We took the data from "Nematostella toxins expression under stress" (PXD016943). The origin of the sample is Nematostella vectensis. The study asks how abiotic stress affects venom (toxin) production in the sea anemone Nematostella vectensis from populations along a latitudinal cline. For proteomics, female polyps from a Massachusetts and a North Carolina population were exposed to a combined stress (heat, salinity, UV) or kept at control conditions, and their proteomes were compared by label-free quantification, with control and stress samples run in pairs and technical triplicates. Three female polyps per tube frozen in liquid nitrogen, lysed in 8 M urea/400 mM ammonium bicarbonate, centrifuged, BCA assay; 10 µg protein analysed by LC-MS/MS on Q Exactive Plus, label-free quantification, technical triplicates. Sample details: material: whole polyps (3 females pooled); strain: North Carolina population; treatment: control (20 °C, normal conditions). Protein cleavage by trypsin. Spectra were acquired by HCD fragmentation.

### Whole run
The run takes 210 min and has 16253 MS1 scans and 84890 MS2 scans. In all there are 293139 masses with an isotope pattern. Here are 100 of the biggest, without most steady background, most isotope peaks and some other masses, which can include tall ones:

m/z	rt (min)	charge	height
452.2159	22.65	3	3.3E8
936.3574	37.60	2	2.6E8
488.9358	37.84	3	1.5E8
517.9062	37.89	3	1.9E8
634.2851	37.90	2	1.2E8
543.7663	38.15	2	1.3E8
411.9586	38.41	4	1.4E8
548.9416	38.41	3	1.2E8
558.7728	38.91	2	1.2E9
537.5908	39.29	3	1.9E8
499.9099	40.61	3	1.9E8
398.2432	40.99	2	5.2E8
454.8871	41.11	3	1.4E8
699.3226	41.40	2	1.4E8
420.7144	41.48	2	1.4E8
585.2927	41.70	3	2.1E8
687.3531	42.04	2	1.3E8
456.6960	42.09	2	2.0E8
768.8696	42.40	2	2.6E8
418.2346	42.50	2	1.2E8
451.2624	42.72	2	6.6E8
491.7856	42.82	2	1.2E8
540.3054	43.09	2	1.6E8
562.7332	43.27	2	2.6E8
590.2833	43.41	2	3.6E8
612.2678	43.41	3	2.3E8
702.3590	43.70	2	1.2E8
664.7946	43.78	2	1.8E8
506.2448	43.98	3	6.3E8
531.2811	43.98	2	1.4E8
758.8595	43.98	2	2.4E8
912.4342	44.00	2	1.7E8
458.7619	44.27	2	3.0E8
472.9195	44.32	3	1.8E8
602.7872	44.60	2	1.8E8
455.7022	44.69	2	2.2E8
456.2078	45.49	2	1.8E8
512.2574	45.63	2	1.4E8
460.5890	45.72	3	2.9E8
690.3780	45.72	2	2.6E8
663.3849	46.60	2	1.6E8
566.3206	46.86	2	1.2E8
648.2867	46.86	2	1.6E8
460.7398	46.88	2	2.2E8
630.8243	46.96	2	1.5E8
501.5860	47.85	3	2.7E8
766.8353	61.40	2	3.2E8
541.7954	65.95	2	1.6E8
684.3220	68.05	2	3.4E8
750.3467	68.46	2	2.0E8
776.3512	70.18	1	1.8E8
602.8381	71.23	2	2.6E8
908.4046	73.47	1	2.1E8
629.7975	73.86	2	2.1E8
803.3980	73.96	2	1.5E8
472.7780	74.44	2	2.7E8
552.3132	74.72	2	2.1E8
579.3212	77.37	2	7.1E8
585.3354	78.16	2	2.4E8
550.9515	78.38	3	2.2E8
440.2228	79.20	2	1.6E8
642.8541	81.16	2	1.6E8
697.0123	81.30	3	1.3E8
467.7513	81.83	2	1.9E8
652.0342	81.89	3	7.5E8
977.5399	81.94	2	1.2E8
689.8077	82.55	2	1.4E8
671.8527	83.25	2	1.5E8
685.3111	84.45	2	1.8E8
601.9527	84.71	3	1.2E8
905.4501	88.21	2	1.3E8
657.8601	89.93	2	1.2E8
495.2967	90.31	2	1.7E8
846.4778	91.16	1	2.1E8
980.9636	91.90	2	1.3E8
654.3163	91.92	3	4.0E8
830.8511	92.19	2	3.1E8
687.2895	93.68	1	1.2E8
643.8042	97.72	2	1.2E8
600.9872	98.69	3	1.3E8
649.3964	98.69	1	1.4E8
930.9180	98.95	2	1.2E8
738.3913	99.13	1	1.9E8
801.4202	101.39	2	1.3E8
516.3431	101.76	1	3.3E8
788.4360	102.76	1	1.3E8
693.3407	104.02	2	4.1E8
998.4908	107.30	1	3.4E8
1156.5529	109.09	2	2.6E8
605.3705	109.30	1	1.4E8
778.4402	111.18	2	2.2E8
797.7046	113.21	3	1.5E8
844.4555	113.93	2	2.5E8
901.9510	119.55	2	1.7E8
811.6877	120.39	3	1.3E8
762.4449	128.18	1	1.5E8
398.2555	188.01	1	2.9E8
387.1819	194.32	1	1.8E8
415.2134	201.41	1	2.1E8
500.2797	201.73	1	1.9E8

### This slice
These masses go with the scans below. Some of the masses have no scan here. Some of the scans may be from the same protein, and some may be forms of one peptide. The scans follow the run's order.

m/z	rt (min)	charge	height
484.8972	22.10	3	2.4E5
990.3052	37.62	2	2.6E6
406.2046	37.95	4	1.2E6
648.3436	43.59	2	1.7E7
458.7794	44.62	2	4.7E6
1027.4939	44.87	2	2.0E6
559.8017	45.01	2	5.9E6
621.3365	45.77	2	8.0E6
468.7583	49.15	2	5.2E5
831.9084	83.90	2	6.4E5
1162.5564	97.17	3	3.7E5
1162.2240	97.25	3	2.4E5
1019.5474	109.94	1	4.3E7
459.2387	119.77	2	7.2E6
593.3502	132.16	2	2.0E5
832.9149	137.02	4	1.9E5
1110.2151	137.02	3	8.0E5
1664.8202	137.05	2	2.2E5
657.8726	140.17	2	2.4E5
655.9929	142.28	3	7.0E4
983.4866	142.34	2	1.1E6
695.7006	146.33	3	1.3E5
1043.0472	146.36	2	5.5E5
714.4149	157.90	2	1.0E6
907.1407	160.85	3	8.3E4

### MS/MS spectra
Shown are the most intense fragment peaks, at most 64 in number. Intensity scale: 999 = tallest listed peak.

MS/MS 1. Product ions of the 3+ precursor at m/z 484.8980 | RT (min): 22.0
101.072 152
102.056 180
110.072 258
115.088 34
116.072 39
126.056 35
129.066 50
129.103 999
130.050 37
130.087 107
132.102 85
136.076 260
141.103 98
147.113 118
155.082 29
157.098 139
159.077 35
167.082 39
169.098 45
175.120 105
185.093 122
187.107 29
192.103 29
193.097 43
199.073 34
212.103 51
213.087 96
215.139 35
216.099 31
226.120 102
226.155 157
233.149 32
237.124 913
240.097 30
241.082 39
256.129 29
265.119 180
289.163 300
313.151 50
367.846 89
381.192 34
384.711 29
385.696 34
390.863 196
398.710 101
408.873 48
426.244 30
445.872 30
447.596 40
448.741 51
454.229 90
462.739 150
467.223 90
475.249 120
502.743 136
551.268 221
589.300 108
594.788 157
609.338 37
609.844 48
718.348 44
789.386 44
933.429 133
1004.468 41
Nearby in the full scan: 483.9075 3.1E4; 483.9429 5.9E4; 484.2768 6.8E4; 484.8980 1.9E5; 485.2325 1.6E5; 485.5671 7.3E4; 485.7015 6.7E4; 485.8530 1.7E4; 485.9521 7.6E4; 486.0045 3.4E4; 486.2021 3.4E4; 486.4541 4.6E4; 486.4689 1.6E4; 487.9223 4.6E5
Fragment assignments: 175.120 = y1 +R; 289.163 = y2 +N; 589.300 = y5 +GKD; 718.348 = y6 +E; 789.386 = y7 +A; 933.429 = y9 +GS; 467.223 = y9²⁺; 1004.468 = y10 +A; 502.743 = y10²⁺; 551.268 = y11²⁺ +P; 367.846 = y11³⁺; 594.788 = y12²⁺ +S; 265.119 = b2 +TY; 237.124 = a2; 216.099 = int AGS; 226.120 = int PAG; 256.129 = int SPA; 313.151 = int SPAG; 102.056 = imm. E; 136.076 = imm. Y
Best hit: TYSPAGSAEGKDNR
Confidence: confident
From: FERM adjacent domain-containing protein (NEMVEDRAFT_v1g171267, A7SJJ2)

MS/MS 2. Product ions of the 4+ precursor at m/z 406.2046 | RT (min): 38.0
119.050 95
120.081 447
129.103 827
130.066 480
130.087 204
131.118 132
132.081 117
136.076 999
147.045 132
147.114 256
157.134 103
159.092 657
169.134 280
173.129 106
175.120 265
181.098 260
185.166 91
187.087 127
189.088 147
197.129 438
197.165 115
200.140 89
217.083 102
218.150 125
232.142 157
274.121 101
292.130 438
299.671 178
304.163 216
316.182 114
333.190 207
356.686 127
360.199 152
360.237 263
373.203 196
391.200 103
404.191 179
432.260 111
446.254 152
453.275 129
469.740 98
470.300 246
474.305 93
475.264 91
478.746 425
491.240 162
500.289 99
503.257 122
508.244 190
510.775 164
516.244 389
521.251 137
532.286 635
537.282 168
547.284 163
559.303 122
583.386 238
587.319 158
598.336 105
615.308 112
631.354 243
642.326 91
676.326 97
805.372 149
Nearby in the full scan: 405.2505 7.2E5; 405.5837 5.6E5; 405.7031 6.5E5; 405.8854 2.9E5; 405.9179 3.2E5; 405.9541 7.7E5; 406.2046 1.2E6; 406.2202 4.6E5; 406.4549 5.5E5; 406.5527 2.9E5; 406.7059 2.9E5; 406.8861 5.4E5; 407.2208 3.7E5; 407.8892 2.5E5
Fragment assignments: 147.114 = y1 +K; 432.260 = y3 +RE; 547.284 = y4 +D; 676.326 = y5 +E; 805.372 = y6 +E; 508.244 = y12³⁺; 129.103 = y1-H2O; 130.087 = y1-NH3; 130.066 = y2-NH3²⁺; 173.129 = a2
Best hit: VTRLESMEEDREK
Confidence: probable
From: FERM adjacent domain-containing protein (NEMVEDRAFT_v1g171267, A7SJJ2)

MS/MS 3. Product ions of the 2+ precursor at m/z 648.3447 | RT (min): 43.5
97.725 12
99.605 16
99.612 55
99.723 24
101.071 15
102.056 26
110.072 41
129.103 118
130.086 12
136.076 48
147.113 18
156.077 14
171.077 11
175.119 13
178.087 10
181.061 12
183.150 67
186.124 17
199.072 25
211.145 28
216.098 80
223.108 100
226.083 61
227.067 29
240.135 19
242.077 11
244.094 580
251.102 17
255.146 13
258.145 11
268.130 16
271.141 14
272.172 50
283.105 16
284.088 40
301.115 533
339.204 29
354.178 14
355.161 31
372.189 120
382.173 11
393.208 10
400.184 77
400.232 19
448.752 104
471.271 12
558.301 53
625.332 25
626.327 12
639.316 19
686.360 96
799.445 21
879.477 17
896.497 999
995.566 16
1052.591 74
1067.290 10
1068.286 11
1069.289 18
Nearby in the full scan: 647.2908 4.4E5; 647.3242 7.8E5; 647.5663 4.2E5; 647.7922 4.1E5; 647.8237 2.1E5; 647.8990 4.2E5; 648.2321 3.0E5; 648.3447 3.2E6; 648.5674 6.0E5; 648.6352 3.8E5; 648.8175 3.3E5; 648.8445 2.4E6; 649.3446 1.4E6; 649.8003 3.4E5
Fragment assignments: 175.119 = y1 +R; 272.172 = y2 +P; 400.232 = y3 +Q; 471.271 = y4 +A; 558.301 = y5 +S; 686.360 = y6 +Q; 799.445 = y7 +I; 896.497 = y8 +P; 448.752 = y8²⁺; 995.566 = y9 +V; 1052.591 = y10 +G; 244.094 = b2 +NE; 301.115 = b3 +G; 400.184 = b4 +V; 255.146 = y2-NH3; 879.477 = y8-NH3; 226.083 = b2-H2O; 227.067 = b2-NH3; 283.105 = b3-H2O; 284.088 = b3-NH3; 382.173 = b4-H2O; 216.098 = a2; 372.189 = a4; 183.150 = int PI-CO; 211.145 = int PI; 339.204 = int PIQ; 625.332 = int PIQSAQ; 101.071 = imm. Q; 102.056 = imm. E
Best hit: NEGVPIQSAQPR
Confidence: confident
From: FERM adjacent domain-containing protein (NEMVEDRAFT_v1g171267, A7SJJ2)

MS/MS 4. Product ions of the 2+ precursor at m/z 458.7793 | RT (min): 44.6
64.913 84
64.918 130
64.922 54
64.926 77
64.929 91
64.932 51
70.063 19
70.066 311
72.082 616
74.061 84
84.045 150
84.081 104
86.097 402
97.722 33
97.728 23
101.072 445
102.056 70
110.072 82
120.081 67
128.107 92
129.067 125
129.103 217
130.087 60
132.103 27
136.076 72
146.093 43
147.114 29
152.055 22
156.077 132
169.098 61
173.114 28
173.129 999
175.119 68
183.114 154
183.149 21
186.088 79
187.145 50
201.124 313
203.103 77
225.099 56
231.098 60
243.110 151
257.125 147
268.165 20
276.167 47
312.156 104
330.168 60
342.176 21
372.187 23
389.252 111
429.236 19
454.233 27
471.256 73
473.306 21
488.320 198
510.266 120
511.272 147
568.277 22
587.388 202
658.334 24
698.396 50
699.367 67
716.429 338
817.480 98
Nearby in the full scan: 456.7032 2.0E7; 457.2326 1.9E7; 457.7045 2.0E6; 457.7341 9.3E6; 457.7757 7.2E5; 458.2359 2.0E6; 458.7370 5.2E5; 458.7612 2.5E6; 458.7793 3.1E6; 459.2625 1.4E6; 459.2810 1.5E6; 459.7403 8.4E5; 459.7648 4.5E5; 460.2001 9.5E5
Fragment assignments: 175.119 = y1 +R; 276.167 = y2 +T; 389.252 = y3 +I; 488.320 = y4 +V; 587.388 = y5 +V; 716.429 = y6 +E; 817.480 = y7 +T; 201.124 = b2 +VT; 330.168 = b3 +E; 429.236 = b4 +V; 183.114 = b2-H2O; 312.156 = b3-H2O; 173.129 = a2; 203.103 = int TE-CO; 231.098 = int TE; 72.082 = imm. V; 74.061 = imm. T; 84.045 = imm. E-H2O; 86.097 = imm. L/I; 102.056 = imm. E
Best hit: VTEVVITR
Confidence: confident
From: FERM adjacent domain-containing protein (NEMVEDRAFT_v1g171267, A7SJJ2)

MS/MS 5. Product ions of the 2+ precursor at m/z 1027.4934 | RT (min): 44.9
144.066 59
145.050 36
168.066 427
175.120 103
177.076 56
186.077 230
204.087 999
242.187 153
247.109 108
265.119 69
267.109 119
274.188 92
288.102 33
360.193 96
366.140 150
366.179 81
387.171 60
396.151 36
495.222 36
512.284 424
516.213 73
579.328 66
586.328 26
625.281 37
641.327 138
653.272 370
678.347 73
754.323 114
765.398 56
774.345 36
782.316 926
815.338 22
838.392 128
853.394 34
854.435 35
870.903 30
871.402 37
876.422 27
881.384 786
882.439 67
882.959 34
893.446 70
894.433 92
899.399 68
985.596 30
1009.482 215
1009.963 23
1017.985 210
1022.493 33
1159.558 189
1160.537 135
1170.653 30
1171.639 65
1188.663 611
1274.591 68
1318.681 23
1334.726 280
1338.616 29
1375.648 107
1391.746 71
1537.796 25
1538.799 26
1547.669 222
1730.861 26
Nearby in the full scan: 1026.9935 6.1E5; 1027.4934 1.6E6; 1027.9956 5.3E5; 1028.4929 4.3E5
Fragment assignments: 175.120 = y1 +R; 274.188 = y2 +V; 579.328 = y5 +TGF; 765.398 = y7 +GE; 893.446 = y8 +Q; 1022.493 = y9 +E; 1159.558 = y10 +H; 1274.591 = y11 +D; 1375.648 = y12 +T; 1547.669 = y14 +GD; 774.345 = y14²⁺; 838.392 = y15²⁺ +K; 265.119 = b2 +YT; 678.347 = b6; 894.433 = b8 +TD; 1160.537 = b10 +HE; 247.109 = b2-H2O; 360.193 = b3-H2O; 876.422 = b8-H2O; 881.384 = b16-H2O²⁺; 1017.985 = p-H2O²⁺
Best hit: YTLKGDTDHEQGETGFVR selected as M+1
Confidence: confident
From: FERM adjacent domain-containing protein (NEMVEDRAFT_v1g171267, A7SJJ2)

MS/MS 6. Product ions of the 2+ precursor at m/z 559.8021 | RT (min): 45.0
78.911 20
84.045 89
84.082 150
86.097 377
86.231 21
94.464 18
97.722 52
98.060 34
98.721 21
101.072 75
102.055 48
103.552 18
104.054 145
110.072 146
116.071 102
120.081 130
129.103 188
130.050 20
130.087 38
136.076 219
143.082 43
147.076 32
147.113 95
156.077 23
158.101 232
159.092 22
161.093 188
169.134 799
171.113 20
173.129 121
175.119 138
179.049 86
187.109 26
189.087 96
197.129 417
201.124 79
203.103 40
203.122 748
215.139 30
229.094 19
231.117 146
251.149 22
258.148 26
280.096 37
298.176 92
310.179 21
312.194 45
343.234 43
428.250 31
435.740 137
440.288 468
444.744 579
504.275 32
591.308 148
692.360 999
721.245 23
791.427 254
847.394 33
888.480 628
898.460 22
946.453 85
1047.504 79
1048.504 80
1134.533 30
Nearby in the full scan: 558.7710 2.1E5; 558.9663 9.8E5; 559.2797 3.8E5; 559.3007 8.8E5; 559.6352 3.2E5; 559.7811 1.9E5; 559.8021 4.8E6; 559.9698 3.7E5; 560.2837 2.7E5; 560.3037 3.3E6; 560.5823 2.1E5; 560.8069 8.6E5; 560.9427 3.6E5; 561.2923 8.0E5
Fragment assignments: 175.119 = y1 +R; 504.275 = y4 +ETV; 591.308 = y5 +S; 692.360 = y6 +T; 791.427 = y7 +V; 888.480 = y8 +P; 444.744 = y8²⁺; 231.117 = b2 +MV; 435.740 = y8-H2O²⁺; 203.122 = a2; 161.093 = int TS-CO; 169.134 = int VP-CO; 173.129 = int VT-CO; 189.087 = int TS; 197.129 = int VP; 201.124 = int VT; 298.176 = int PVT; 84.045 = imm. E-H2O; 102.055 = imm. E; 104.054 = imm. M
Best hit: MVPVTSETVR
Confidence: confident
From: FERM adjacent domain-containing protein (NEMVEDRAFT_v1g171267, A7SJJ2)

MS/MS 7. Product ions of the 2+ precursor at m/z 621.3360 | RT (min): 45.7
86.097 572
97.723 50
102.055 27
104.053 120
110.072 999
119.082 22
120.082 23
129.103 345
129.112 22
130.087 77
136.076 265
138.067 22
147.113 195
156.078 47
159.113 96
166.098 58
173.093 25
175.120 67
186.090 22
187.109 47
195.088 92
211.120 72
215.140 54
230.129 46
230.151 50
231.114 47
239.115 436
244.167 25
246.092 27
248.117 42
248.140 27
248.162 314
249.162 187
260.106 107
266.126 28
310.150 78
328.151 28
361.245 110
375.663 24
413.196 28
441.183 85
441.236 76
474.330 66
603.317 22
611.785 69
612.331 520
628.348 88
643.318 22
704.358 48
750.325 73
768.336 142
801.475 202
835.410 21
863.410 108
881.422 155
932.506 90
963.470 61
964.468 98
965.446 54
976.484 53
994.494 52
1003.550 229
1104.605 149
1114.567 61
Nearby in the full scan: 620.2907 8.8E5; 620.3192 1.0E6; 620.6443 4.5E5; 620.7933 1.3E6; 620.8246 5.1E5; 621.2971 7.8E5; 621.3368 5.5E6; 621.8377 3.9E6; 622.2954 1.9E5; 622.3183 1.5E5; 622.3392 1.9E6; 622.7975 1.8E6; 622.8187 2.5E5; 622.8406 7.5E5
Fragment assignments: 147.113 = y1 +K; 248.162 = y2 +T; 361.245 = y3 +I; 474.330 = y4 +I; 801.475 = y7 +PTE; 932.506 = y8 +M; 1003.550 = y9 +A; 1104.605 = y10 +T; 239.115 = b2 +HT; 310.150 = b3 +A; 768.336 = b7; 881.422 = b8 +I; 994.494 = b9 +I; 129.103 = y1-H2O; 130.087 = y1-NH3; 230.151 = y2-H2O; 750.325 = b7-H2O; 375.663 = b7-H2O²⁺; 863.410 = b8-H2O; 976.484 = b9-H2O; 211.120 = a2; 612.331 = p-H2O²⁺; 173.093 = int TA; 215.140 = int IT; 328.151 = int PTE; 441.236 = int PTEI; 86.097 = imm. L/I; 102.055 = imm. E; 104.053 = imm. M; 110.072 = imm. H
Best hit: HTAMPTEIITK
Confidence: confident
From: FERM adjacent domain-containing protein (NEMVEDRAFT_v1g171267, A7SJJ2)

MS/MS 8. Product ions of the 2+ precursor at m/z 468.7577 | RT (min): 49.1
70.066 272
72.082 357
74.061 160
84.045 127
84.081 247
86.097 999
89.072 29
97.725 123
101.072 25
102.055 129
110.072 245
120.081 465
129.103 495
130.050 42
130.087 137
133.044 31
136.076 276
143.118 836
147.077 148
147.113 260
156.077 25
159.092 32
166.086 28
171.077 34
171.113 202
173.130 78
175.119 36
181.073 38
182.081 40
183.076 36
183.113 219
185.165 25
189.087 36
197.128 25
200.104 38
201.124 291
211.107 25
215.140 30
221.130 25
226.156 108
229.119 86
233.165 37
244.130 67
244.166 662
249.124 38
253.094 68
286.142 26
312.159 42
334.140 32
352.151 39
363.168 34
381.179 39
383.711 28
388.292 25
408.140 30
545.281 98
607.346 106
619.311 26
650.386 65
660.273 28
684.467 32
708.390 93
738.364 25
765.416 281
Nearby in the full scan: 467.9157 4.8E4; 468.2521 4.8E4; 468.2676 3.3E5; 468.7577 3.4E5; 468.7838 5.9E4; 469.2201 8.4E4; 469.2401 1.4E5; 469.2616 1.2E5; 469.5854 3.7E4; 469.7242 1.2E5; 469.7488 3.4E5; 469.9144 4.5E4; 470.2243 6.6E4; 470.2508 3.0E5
Fragment assignments: 147.113 = y1 +K; 244.166 = y2 +P; 607.346 = y5 +SYI; 708.390 = y6 +T; 229.119 = b2 +EV; 129.103 = y1-H2O; 130.087 = y1-NH3; 226.156 = y2-H2O; 211.107 = b2-H2O; 312.159 = b3-H2O; 102.055 = a1; 201.124 = a2; 171.077 = int TS-H2O; 189.087 = int TS; 334.140 = int TSY-H2O; 352.151 = int TSY; 70.066 = imm. P; 72.082 = imm. V; 74.061 = imm. T; 84.045 = imm. E-H2O; 84.081 = imm. K-NH3; 86.097 = imm. L/I; 136.076 = imm. Y
Best hit: EVTSYIPK
Confidence: probable
From: Cullin-associated NEDD8-dissociated protein 1 (NEMVEDRAFT_v1g128552, A7SR99)
Likely co-fragmented peptide: GLDFDKIK, 2+, precursor 468.27. Ions: 171.113 = b2; 286.142 = b3; 388.292 = y3; 650.386 = y5; 765.416 = y6

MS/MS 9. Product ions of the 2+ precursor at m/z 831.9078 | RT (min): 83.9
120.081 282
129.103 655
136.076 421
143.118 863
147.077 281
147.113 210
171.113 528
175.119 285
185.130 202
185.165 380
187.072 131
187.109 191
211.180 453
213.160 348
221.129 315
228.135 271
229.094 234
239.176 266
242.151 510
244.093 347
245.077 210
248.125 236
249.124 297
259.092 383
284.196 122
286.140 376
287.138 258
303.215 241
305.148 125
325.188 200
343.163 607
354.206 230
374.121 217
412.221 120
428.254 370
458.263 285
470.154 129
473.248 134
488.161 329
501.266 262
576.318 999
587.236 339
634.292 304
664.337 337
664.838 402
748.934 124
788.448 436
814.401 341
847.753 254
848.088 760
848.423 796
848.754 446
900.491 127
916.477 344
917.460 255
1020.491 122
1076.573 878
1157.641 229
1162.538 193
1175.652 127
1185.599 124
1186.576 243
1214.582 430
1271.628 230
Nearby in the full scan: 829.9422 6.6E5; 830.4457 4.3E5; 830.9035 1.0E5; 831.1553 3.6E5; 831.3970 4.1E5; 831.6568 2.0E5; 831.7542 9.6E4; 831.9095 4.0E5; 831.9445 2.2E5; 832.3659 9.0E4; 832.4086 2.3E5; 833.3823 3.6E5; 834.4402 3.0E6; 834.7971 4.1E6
Fragment assignments: 305.148 = y3 +QAS; 501.266 = y5 +PV; 1076.573 = y10; 1175.652 = y11 +V; 244.093 = b3 +GGE; 488.161 = b5 +ED; 587.236 = b6 +V; 1162.538 = b11; 287.138 = y3-H2O; 848.423 = y8-H2O; 1157.641 = y11-H2O; 470.154 = b5-H2O
Best hit: GGEEDVPLEHVPVQAS
Confidence: likely
From: FERM adjacent domain-containing protein (NEMVEDRAFT_v1g171267, A7SJJ2), if the peptide is right

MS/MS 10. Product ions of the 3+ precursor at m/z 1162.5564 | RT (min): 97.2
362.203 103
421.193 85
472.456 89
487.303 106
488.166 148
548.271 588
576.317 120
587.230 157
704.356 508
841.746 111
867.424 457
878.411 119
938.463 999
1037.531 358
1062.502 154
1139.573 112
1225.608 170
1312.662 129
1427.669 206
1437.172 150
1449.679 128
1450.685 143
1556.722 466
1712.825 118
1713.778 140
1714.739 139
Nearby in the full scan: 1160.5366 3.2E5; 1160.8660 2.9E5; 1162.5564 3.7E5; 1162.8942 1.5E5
Fragment assignments: 362.203 = y4; 548.271 = y6 +GE; 704.356 = y8 +GV; 867.424 = y9 +Y; 938.463 = y10 +A; 1037.531 = y11 +V; 1225.608 = y13 +ST; 1312.662 = y14 +S; 1427.669 = y15 +D; 1556.722 = y16 +E; 1712.825 = y18 +GV; 488.166 = b5; 587.230 = b6 +V; 878.411 = b18-NH3²⁺; 576.317 = int PLEHV
Best hit: GGEEDVPLEHVPVQASGAGVEDSSTVAYGVGEAGSK selected as M+1
Confidence: likely
Other possibilities: GGEEDVPLEHVPVQ[Deamidated]ASGAGVEDSSTVAYGVGEAGSK - unlikely
The 1 Da shift has two readings: isotope or deamidation.
From: FERM adjacent domain-containing protein (NEMVEDRAFT_v1g171267, A7SJJ2)

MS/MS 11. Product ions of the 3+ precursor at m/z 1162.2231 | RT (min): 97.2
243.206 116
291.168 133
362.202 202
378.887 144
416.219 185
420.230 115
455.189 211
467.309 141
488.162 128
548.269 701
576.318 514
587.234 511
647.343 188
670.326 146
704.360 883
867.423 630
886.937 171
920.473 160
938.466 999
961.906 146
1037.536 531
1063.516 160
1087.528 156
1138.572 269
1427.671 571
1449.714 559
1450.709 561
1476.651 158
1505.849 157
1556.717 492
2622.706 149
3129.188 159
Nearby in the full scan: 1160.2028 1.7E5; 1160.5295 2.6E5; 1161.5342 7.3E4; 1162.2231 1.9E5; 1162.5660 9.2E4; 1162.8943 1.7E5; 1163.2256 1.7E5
Fragment assignments: 291.168 = y3 +GSK; 362.202 = y4 +A; 548.269 = y6 +GE; 647.343 = y7 +V; 704.360 = y8 +G; 867.423 = y9 +Y; 938.466 = y10 +A; 1037.536 = y11 +V; 1138.572 = y12 +T; 1427.671 = y15 +DSS; 1556.717 = y16 +E; 1449.714 = y30²⁺; 488.162 = b5; 587.234 = b6 +V; 886.937 = b18²⁺; 576.318 = int PLEHV
Best hit: GGEEDVPLEHVPVQASGAGVEDSSTVAYGVGEAGSK
Confidence: probable
From: FERM adjacent domain-containing protein (NEMVEDRAFT_v1g171267, A7SJJ2)

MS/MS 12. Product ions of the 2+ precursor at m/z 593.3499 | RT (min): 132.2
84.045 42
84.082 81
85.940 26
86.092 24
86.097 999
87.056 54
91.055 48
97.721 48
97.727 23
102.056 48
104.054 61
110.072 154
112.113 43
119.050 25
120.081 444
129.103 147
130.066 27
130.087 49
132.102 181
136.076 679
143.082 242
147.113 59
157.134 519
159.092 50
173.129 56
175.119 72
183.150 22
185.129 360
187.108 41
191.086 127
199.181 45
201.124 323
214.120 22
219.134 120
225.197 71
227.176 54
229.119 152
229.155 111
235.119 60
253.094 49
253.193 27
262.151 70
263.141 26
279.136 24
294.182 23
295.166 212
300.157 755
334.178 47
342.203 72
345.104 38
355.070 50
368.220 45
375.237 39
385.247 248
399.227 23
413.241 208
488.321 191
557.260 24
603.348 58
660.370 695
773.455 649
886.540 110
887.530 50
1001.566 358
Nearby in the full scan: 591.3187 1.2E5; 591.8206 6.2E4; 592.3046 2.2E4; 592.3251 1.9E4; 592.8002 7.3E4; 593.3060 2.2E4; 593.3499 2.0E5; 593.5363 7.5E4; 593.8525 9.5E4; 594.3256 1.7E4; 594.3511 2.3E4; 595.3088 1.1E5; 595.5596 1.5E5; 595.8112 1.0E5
Fragment assignments: 175.119 = y1 +R; 262.151 = y2 +S; 375.237 = y3 +L; 488.321 = y4 +L; 603.348 = y5 +D; 660.370 = y6 +G; 773.455 = y7 +L; 886.540 = y8 +I; 1001.566 = y9 +D; 185.129 = b2 +AL; 300.157 = b3 +D; 413.241 = b4 +I; 157.134 = a2; 385.247 = a4; 173.129 = int LS-CO; 199.181 = int IL-CO; 201.124 = int LS; 227.176 = int IL; 229.119 = int LD; 342.203 = int LDI; 399.227 = int DILG; 86.097 = imm. L/I
Best hit: ALDILGDLLSR
Confidence: confident
From: Cullin-associated NEDD8-dissociated protein 1 (NEMVEDRAFT_v1g128552, A7SR99)

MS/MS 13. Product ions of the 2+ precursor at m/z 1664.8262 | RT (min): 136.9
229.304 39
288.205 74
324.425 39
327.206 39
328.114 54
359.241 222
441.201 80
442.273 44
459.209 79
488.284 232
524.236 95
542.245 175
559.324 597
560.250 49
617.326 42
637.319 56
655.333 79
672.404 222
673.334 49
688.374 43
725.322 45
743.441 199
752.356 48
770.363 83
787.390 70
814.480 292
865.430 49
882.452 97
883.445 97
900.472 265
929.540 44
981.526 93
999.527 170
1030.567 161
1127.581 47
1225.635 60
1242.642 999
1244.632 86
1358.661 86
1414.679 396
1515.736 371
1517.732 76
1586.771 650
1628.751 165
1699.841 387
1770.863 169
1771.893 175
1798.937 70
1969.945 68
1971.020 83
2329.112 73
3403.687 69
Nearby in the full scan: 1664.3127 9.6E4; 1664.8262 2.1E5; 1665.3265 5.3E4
Fragment assignments: 288.205 = y2 +IR; 359.241 = y3 +A; 488.284 = y4 +E; 559.324 = y5 +A; 672.404 = y6 +I; 743.441 = y7 +A; 814.480 = y8 +A; 1030.567 = y10 +TD; 1242.642 = y12 +PD; 1414.679 = y14 +GD; 1515.736 = y15 +T; 1586.771 = y16 +A; 1699.841 = y17 +I; 1798.937 = y18 +V; 1969.945 = y20 +GN; 2329.112 = y23 +DED; 459.209 = b4; 560.250 = b5 +T; 673.334 = b6 +I; 787.390 = b7 +N; 900.472 = b8 +L; 999.527 = b9 +V; 1628.751 = b15; 1127.581 = y11-H2O; 441.201 = b4-H2O; 542.245 = b5-H2O; 655.333 = b6-H2O; 770.363 = b7-NH3; 882.452 = b8-H2O; 883.445 = b8-NH3; 981.526 = b9-H2O; 327.206 = int NLV; 328.114 = int DPD
Best hit: TLDETINLVDEDGNVIATGDPDTDAAIAEAIR selected as M+1
Confidence: confident
From: FERM adjacent domain-containing protein (NEMVEDRAFT_v1g171267, A7SJJ2)

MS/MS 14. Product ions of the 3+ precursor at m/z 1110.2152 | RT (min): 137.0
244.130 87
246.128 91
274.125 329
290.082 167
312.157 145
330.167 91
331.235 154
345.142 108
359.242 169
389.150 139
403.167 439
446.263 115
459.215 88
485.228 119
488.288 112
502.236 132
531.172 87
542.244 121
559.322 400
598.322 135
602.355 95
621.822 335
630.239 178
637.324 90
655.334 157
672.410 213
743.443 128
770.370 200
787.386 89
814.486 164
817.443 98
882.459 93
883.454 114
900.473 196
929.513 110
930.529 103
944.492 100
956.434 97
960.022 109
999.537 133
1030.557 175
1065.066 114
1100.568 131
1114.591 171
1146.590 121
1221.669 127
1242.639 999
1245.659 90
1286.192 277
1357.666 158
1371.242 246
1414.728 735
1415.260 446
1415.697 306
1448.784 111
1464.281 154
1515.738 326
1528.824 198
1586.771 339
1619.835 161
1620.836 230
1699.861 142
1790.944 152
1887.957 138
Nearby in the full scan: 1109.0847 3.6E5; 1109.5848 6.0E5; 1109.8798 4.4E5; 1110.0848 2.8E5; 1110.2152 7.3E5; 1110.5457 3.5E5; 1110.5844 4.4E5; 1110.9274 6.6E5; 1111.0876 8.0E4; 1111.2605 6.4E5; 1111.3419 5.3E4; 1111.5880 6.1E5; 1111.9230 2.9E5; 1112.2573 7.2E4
Fragment assignments: 359.242 = y3 +AIR; 488.288 = y4 +E; 559.322 = y5 +A; 672.410 = y6 +I; 743.443 = y7 +A; 814.486 = y8 +A; 929.513 = y9 +D; 1030.557 = y10 +T; 1242.639 = y12 +PD; 621.822 = y12²⁺; 1357.666 = y13 +D; 1515.738 = y15 +TG; 1586.771 = y16 +A; 1699.861 = y17 +I; 330.167 = b3 +TLD; 459.215 = b4 +E; 787.386 = b7 +TIN; 900.473 = b8 +L; 999.537 = b9 +V; 312.157 = b3-H2O; 542.244 = b5-H2O; 655.334 = b6-H2O; 882.459 = b8-H2O; 883.454 = b8-NH3; 345.142 = int ATGD
Best hit: TLDETINLVDEDGNVIATGDPDTDAAIAEAIR selected as M+1
Confidence: probable
Other possibilities: TLDETINLVDEDGN[Deamidated]VIATGDPDTDAAIAEAIR - unlikely
The 1 Da shift has two readings: isotope or deamidation.
From: FERM adjacent domain-containing protein (NEMVEDRAFT_v1g171267, A7SJJ2)

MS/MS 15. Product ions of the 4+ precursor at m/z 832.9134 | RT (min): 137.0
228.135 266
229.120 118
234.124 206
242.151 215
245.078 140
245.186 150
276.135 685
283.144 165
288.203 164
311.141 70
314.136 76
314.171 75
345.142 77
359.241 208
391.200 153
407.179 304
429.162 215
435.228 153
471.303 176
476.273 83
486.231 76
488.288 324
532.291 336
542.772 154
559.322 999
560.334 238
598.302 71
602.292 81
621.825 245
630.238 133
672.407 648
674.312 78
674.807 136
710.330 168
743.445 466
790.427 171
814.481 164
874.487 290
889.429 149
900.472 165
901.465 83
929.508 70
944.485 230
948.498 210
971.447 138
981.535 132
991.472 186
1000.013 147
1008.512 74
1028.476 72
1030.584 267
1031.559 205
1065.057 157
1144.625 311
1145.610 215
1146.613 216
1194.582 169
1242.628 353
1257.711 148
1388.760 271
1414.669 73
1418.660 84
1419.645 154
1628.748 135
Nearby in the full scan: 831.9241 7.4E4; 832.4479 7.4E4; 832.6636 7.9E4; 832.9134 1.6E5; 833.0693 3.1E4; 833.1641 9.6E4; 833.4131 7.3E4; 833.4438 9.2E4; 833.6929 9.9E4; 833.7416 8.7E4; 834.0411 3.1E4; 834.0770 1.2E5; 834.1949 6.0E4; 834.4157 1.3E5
Fragment assignments: 288.203 = y2 +IR; 359.241 = y3 +A; 488.288 = y4 +E; 559.322 = y5 +A; 672.407 = y6 +I; 743.445 = y7 +A; 814.481 = y8 +A; 929.508 = y9 +D; 1242.628 = y12 +PDT; 621.825 = y12²⁺; 1414.669 = y14 +GD; 900.472 = b8; 981.535 = b9-H2O; 314.136 = int PDT; 314.171 = int IAE; 345.142 = int ATGD; 429.162 = int DPDT
Best hit: TLDETINLVDEDGNVIATGDPDTDAAIAEAIR selected as M+1
Confidence: probable
From: FERM adjacent domain-containing protein (NEMVEDRAFT_v1g171267, A7SJJ2)

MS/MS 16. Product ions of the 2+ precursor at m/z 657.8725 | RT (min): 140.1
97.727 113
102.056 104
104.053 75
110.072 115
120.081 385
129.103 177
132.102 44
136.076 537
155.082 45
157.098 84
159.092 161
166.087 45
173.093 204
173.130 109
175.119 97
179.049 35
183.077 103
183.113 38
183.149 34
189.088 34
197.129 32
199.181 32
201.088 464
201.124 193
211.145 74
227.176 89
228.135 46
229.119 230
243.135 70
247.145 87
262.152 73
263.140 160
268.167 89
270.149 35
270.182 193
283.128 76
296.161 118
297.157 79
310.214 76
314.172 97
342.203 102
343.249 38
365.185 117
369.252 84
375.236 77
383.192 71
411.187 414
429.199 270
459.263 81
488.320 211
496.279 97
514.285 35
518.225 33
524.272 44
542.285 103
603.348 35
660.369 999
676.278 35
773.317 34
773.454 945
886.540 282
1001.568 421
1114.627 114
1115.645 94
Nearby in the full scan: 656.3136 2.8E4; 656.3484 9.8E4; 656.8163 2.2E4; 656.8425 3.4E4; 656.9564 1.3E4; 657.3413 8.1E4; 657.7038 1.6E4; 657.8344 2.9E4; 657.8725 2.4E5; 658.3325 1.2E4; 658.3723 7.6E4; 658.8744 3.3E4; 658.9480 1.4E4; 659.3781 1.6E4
Against scan 12, the neutral mass is about 129.05 Da heavier. Recurring here: scan 12's y2, y3, y4, y5, y6, y7, y8 and y9. Moved by the same mass: that scan's b2 to 314.172 (b3 here), b3 to 429.199 (b4 here), b4 to 542.285 (b5 here).
Fragment assignments: 175.119 = y1 +R; 262.152 = y2 +S; 375.236 = y3 +L; 488.320 = y4 +L; 603.348 = y5 +D; 660.369 = y6 +G; 773.454 = y7 +L; 886.540 = y8 +I; 1001.568 = y9 +D; 201.088 = b2 +EA; 314.172 = b3 +L; 429.199 = b4 +D; 542.285 = b5 +I; 183.077 = b2-H2O; 296.161 = b3-H2O; 411.187 = b4-H2O; 524.272 = b5-H2O; 102.056 = a1; 173.093 = a2; 514.285 = a5; 173.130 = int LS-CO; 183.113 = int LS-H2O; 199.181 = int IL-CO; 201.124 = int LS; 227.176 = int IL; 229.119 = int LD; 342.203 = int LDI
Best hit: EALDILGDLLSR
Confidence: confident
From: Cullin-associated NEDD8-dissociated protein 1 (NEMVEDRAFT_v1g128552, A7SR99)

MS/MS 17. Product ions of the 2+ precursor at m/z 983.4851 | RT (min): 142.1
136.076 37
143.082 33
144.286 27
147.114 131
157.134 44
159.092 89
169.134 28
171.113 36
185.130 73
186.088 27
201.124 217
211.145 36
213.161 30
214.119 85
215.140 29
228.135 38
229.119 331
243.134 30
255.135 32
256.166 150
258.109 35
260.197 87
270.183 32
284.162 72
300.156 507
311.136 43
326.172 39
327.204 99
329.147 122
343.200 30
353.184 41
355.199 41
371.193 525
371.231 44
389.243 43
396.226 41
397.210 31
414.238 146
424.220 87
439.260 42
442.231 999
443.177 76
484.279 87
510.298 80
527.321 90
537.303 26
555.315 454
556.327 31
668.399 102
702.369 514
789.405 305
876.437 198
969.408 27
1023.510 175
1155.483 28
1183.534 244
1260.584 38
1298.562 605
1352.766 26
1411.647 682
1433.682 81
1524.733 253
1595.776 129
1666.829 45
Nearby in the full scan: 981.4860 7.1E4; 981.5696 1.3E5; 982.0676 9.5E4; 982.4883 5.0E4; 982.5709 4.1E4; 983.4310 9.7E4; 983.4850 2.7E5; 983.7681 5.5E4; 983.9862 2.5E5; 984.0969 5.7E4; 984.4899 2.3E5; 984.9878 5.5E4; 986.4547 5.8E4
Fragment assignments: 147.114 = y1 +K; 260.197 = y2 +I; 389.243 = y3 +E; 702.369 = y6 +PSE; 789.405 = y7 +S; 876.437 = y8 +S; 1023.510 = y9 +F; 1183.534 = y10 +C[Carbamidomethyl]; 1298.562 = y11 +D; 1411.647 = y12 +L; 1524.733 = y13 +I; 1595.776 = y14 +A; 229.119 = b2 +DL; 300.156 = b3 +A; 371.193 = b4 +A; 442.231 = b5 +A; 555.315 = b6 +I; 668.399 = b7 +L; 371.231 = y3-H2O; 353.184 = b4-H2O; 424.220 = b5-H2O; 537.303 = b6-H2O; 201.124 = a2; 343.200 = a4; 414.238 = a5; 527.321 = a6; 143.082 = int AA; 157.134 = int LA-CO; 185.130 = int LA; 214.119 = int AAA; 215.140 = int EI-CO; 243.134 = int EI; 256.166 = int LAA; 327.204 = int LAAA; 443.177 = int PSEE
Best hit: DLAAAILDC[Carbamidomethyl]FSSPSEEIK
Confidence: confident
From: Cullin-associated NEDD8-dissociated protein 1 (NEMVEDRAFT_v1g128552, A7SR99)

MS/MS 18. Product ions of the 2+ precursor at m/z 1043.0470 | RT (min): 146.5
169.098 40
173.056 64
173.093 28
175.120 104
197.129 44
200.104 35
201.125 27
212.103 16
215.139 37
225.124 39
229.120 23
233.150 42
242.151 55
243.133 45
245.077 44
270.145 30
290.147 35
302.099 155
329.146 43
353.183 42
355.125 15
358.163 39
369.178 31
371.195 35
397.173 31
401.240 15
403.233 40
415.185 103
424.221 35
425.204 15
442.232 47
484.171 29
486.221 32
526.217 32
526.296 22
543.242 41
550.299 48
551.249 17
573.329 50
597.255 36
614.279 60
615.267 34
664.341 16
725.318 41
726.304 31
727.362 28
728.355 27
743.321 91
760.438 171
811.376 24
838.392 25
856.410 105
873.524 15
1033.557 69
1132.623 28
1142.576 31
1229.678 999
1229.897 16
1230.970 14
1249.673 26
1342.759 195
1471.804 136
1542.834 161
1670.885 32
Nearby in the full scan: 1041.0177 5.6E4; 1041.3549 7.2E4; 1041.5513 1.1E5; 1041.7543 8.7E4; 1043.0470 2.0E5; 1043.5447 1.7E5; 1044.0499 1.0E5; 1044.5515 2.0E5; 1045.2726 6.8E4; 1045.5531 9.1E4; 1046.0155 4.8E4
Fragment assignments: 175.120 = y1 +R; 290.147 = y2 +D; 403.233 = y3 +L; 550.299 = y4 +F; 760.438 = y6 +PI; 873.524 = y7 +L; 1033.557 = y8 +C[Carbamidomethyl]; 1132.623 = y9 +V; 1229.678 = y10 +P; 1342.759 = y11 +L; 1471.804 = y12 +E; 1542.834 = y13 +A; 1670.885 = y14 +Q; 173.056 = b2 +GD; 302.099 = b3 +E; 415.185 = b4 +L; 543.242 = b5 +Q; 614.279 = b6 +A; 743.321 = b7 +E; 856.410 = b8 +L; 397.173 = b4-H2O; 526.217 = b5-NH3; 597.255 = b6-NH3; 725.318 = b7-H2O; 726.304 = b7-NH3; 838.392 = b8-H2O; 197.129 = int PV; 200.104 = int QA; 201.125 = int LD-CO; 215.139 = int EL-CO; 225.124 = int EL-H2O; 229.120 = int LD; 242.151 = int LQ; 243.133 = int EL; 245.077 = int DE; 329.146 = int QAE; 353.183 = int ELQ-H2O; 358.163 = int DEL; 371.195 = int ELQ; 442.232 = int ELQA; 486.221 = int DELQ
Best hit: GDELQAELPVC[Carbamidomethyl]LPIFLDR
Confidence: confident
From: Cullin-associated NEDD8-dissociated protein 1 (NEMVEDRAFT_v1g128552, A7SR99)

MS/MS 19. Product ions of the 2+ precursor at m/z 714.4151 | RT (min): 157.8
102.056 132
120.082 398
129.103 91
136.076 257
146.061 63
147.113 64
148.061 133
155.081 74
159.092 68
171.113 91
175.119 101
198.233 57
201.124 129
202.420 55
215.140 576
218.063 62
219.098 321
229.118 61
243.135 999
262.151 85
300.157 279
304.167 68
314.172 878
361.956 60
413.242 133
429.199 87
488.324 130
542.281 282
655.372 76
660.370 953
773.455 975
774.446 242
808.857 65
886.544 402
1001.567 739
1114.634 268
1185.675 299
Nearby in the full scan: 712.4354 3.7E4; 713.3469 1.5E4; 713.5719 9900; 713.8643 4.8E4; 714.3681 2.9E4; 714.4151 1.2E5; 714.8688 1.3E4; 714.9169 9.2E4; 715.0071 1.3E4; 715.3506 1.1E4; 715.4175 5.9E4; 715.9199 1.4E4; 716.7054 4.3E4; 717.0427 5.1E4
Relative to scan 16, the neutral mass is about 113.09 Da heavier. The peaks in common include scan 16's y1, y2, y4, y6, y7, y8 and y9. Moved by the same mass: that scan's b2 to 314.172 (b3 here), b4 to 542.281 (b5 here), b5 to 655.372 (b6 here).
Fragment assignments: 175.119 = y1 +R; 262.151 = y2 +S; 488.324 = y4 +LL; 660.370 = y6 +GD; 773.455 = y7 +L; 886.544 = y8 +I; 1001.567 = y9 +D; 1114.634 = y10 +L; 1185.675 = y11 +A; 243.135 = b2 +LE; 314.172 = b3 +A; 542.281 = b5 +LD; 655.372 = b6 +I; 215.140 = a2; 171.113 = int LG; 201.124 = int LS; 229.118 = int LD; 300.157 = int ALD; 413.242 = int ALDI; 429.199 = int EALD; 102.056 = imm. E
Best hit: LEALDILGDLLSR
Confidence: confident
From: Cullin-associated NEDD8-dissociated protein 1 (NEMVEDRAFT_v1g128552, A7SR99)

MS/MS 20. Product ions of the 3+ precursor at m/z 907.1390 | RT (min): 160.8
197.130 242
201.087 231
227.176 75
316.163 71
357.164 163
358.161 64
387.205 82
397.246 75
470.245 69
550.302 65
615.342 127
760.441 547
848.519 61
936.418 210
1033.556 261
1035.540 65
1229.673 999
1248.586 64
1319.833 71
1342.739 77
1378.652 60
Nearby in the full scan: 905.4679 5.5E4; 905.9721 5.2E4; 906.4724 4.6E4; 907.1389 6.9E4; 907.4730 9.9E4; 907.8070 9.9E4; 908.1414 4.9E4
Relative to scan 18, this peptide measures about 634.32 Da heavier. Recurring here: scan 18's y4, y6, y8 and y10. Moved by the same mass: scan 18's b3 to 936.418 (b8 here), b6 to 1248.586 (b11 here).
Fragment assignments: 550.302 = y4; 760.441 = y6 +PI; 1033.556 = y8 +C[Carbamidomethyl]L; 1229.673 = y10 +PV; 615.342 = y10²⁺; 227.176 = b2 +IL; 387.205 = b3 +C[Carbamidomethyl]; 936.418 = b8; 1248.586 = b11 +LQA; 470.245 = b4-H2O; 197.130 = int PV; 201.087 = int AE; 358.161 = int DEL
Best hit: ILC[Carbamidomethyl]TFGDELQAELPVC[Carbamidomethyl]LPIFLDR
Confidence: probable
From: Cullin-associated NEDD8-dissociated protein 1 (NEMVEDRAFT_v1g128552, A7SR99)

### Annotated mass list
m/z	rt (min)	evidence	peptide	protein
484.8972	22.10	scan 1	TYSPAGSAEGKDNR	FERM adjacent domain-containing protein (A7SJJ2)
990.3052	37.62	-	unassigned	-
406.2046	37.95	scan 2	VTRLESMEEDREK	FERM adjacent domain-containing protein (A7SJJ2)
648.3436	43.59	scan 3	NEGVPIQSAQPR	FERM adjacent domain-containing protein (A7SJJ2)
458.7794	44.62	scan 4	VTEVVITR	FERM adjacent domain-containing protein (A7SJJ2)
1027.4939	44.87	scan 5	YTLKGDTDHEQGETGFVR selected as M+1	FERM adjacent domain-containing protein (A7SJJ2)
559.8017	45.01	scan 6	MVPVTSETVR	FERM adjacent domain-containing protein (A7SJJ2)
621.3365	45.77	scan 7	HTAMPTEIITK	FERM adjacent domain-containing protein (A7SJJ2)
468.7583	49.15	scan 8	EVTSYIPK	Cullin-associated NEDD8-dissociated protein 1 (A7SR99)
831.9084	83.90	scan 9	GGEEDVPLEHVPVQAS (uncertain)	FERM adjacent domain-containing protein (A7SJJ2), if the peptide is right
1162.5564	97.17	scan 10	GGEEDVPLEHVPVQASGAGVEDSSTVAYGVGEAGSK selected as M+1 (uncertain)	FERM adjacent domain-containing protein (A7SJJ2)
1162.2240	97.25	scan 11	GGEEDVPLEHVPVQASGAGVEDSSTVAYGVGEAGSK	FERM adjacent domain-containing protein (A7SJJ2)
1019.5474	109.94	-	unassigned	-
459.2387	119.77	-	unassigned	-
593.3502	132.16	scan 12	ALDILGDLLSR	Cullin-associated NEDD8-dissociated protein 1 (A7SR99)
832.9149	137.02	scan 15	TLDETINLVDEDGNVIATGDPDTDAAIAEAIR selected as M+1	FERM adjacent domain-containing protein (A7SJJ2)
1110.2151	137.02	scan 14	TLDETINLVDEDGNVIATGDPDTDAAIAEAIR selected as M+1	FERM adjacent domain-containing protein (A7SJJ2)
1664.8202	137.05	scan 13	TLDETINLVDEDGNVIATGDPDTDAAIAEAIR selected as M+1	FERM adjacent domain-containing protein (A7SJJ2)
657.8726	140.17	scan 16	EALDILGDLLSR	Cullin-associated NEDD8-dissociated protein 1 (A7SR99)
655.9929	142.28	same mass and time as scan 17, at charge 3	DLAAAILDC[Carbamidomethyl]FSSPSEEIK	Cullin-associated NEDD8-dissociated protein 1 (A7SR99)
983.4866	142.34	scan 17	DLAAAILDC[Carbamidomethyl]FSSPSEEIK	Cullin-associated NEDD8-dissociated protein 1 (A7SR99)
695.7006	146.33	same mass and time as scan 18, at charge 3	GDELQAELPVC[Carbamidomethyl]LPIFLDR	Cullin-associated NEDD8-dissociated protein 1 (A7SR99)
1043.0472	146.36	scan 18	GDELQAELPVC[Carbamidomethyl]LPIFLDR	Cullin-associated NEDD8-dissociated protein 1 (A7SR99)
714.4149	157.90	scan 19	LEALDILGDLLSR	Cullin-associated NEDD8-dissociated protein 1 (A7SR99)
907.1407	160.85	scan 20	ILC[Carbamidomethyl]TFGDELQAELPVC[Carbamidomethyl]LPIFLDR	Cullin-associated NEDD8-dissociated protein 1 (A7SR99)

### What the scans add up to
- Scans 1, 2, 3, 4, 5, 6, 7, 10, 11, 13, 14 and 15: 9 peptides of FERM adjacent domain-containing protein (NEMVEDRAFT_v1g171267, A7SJJ2). These scans cover residues 17-28, 123-158, 161-173, 395-408, 417-434, 560-580, 628-659 and 670-677 of its 683 residues. Scan 9 may belong here too.
- Scans 8, 12, 16, 17, 18, 19 and 20: 7 peptides of Cullin-associated NEDD8-dissociated protein 1 (NEMVEDRAFT_v1g128552, A7SR99). These scans cover residues 150-162, 293-300, 598-620 and 862-879 of its 924 residues.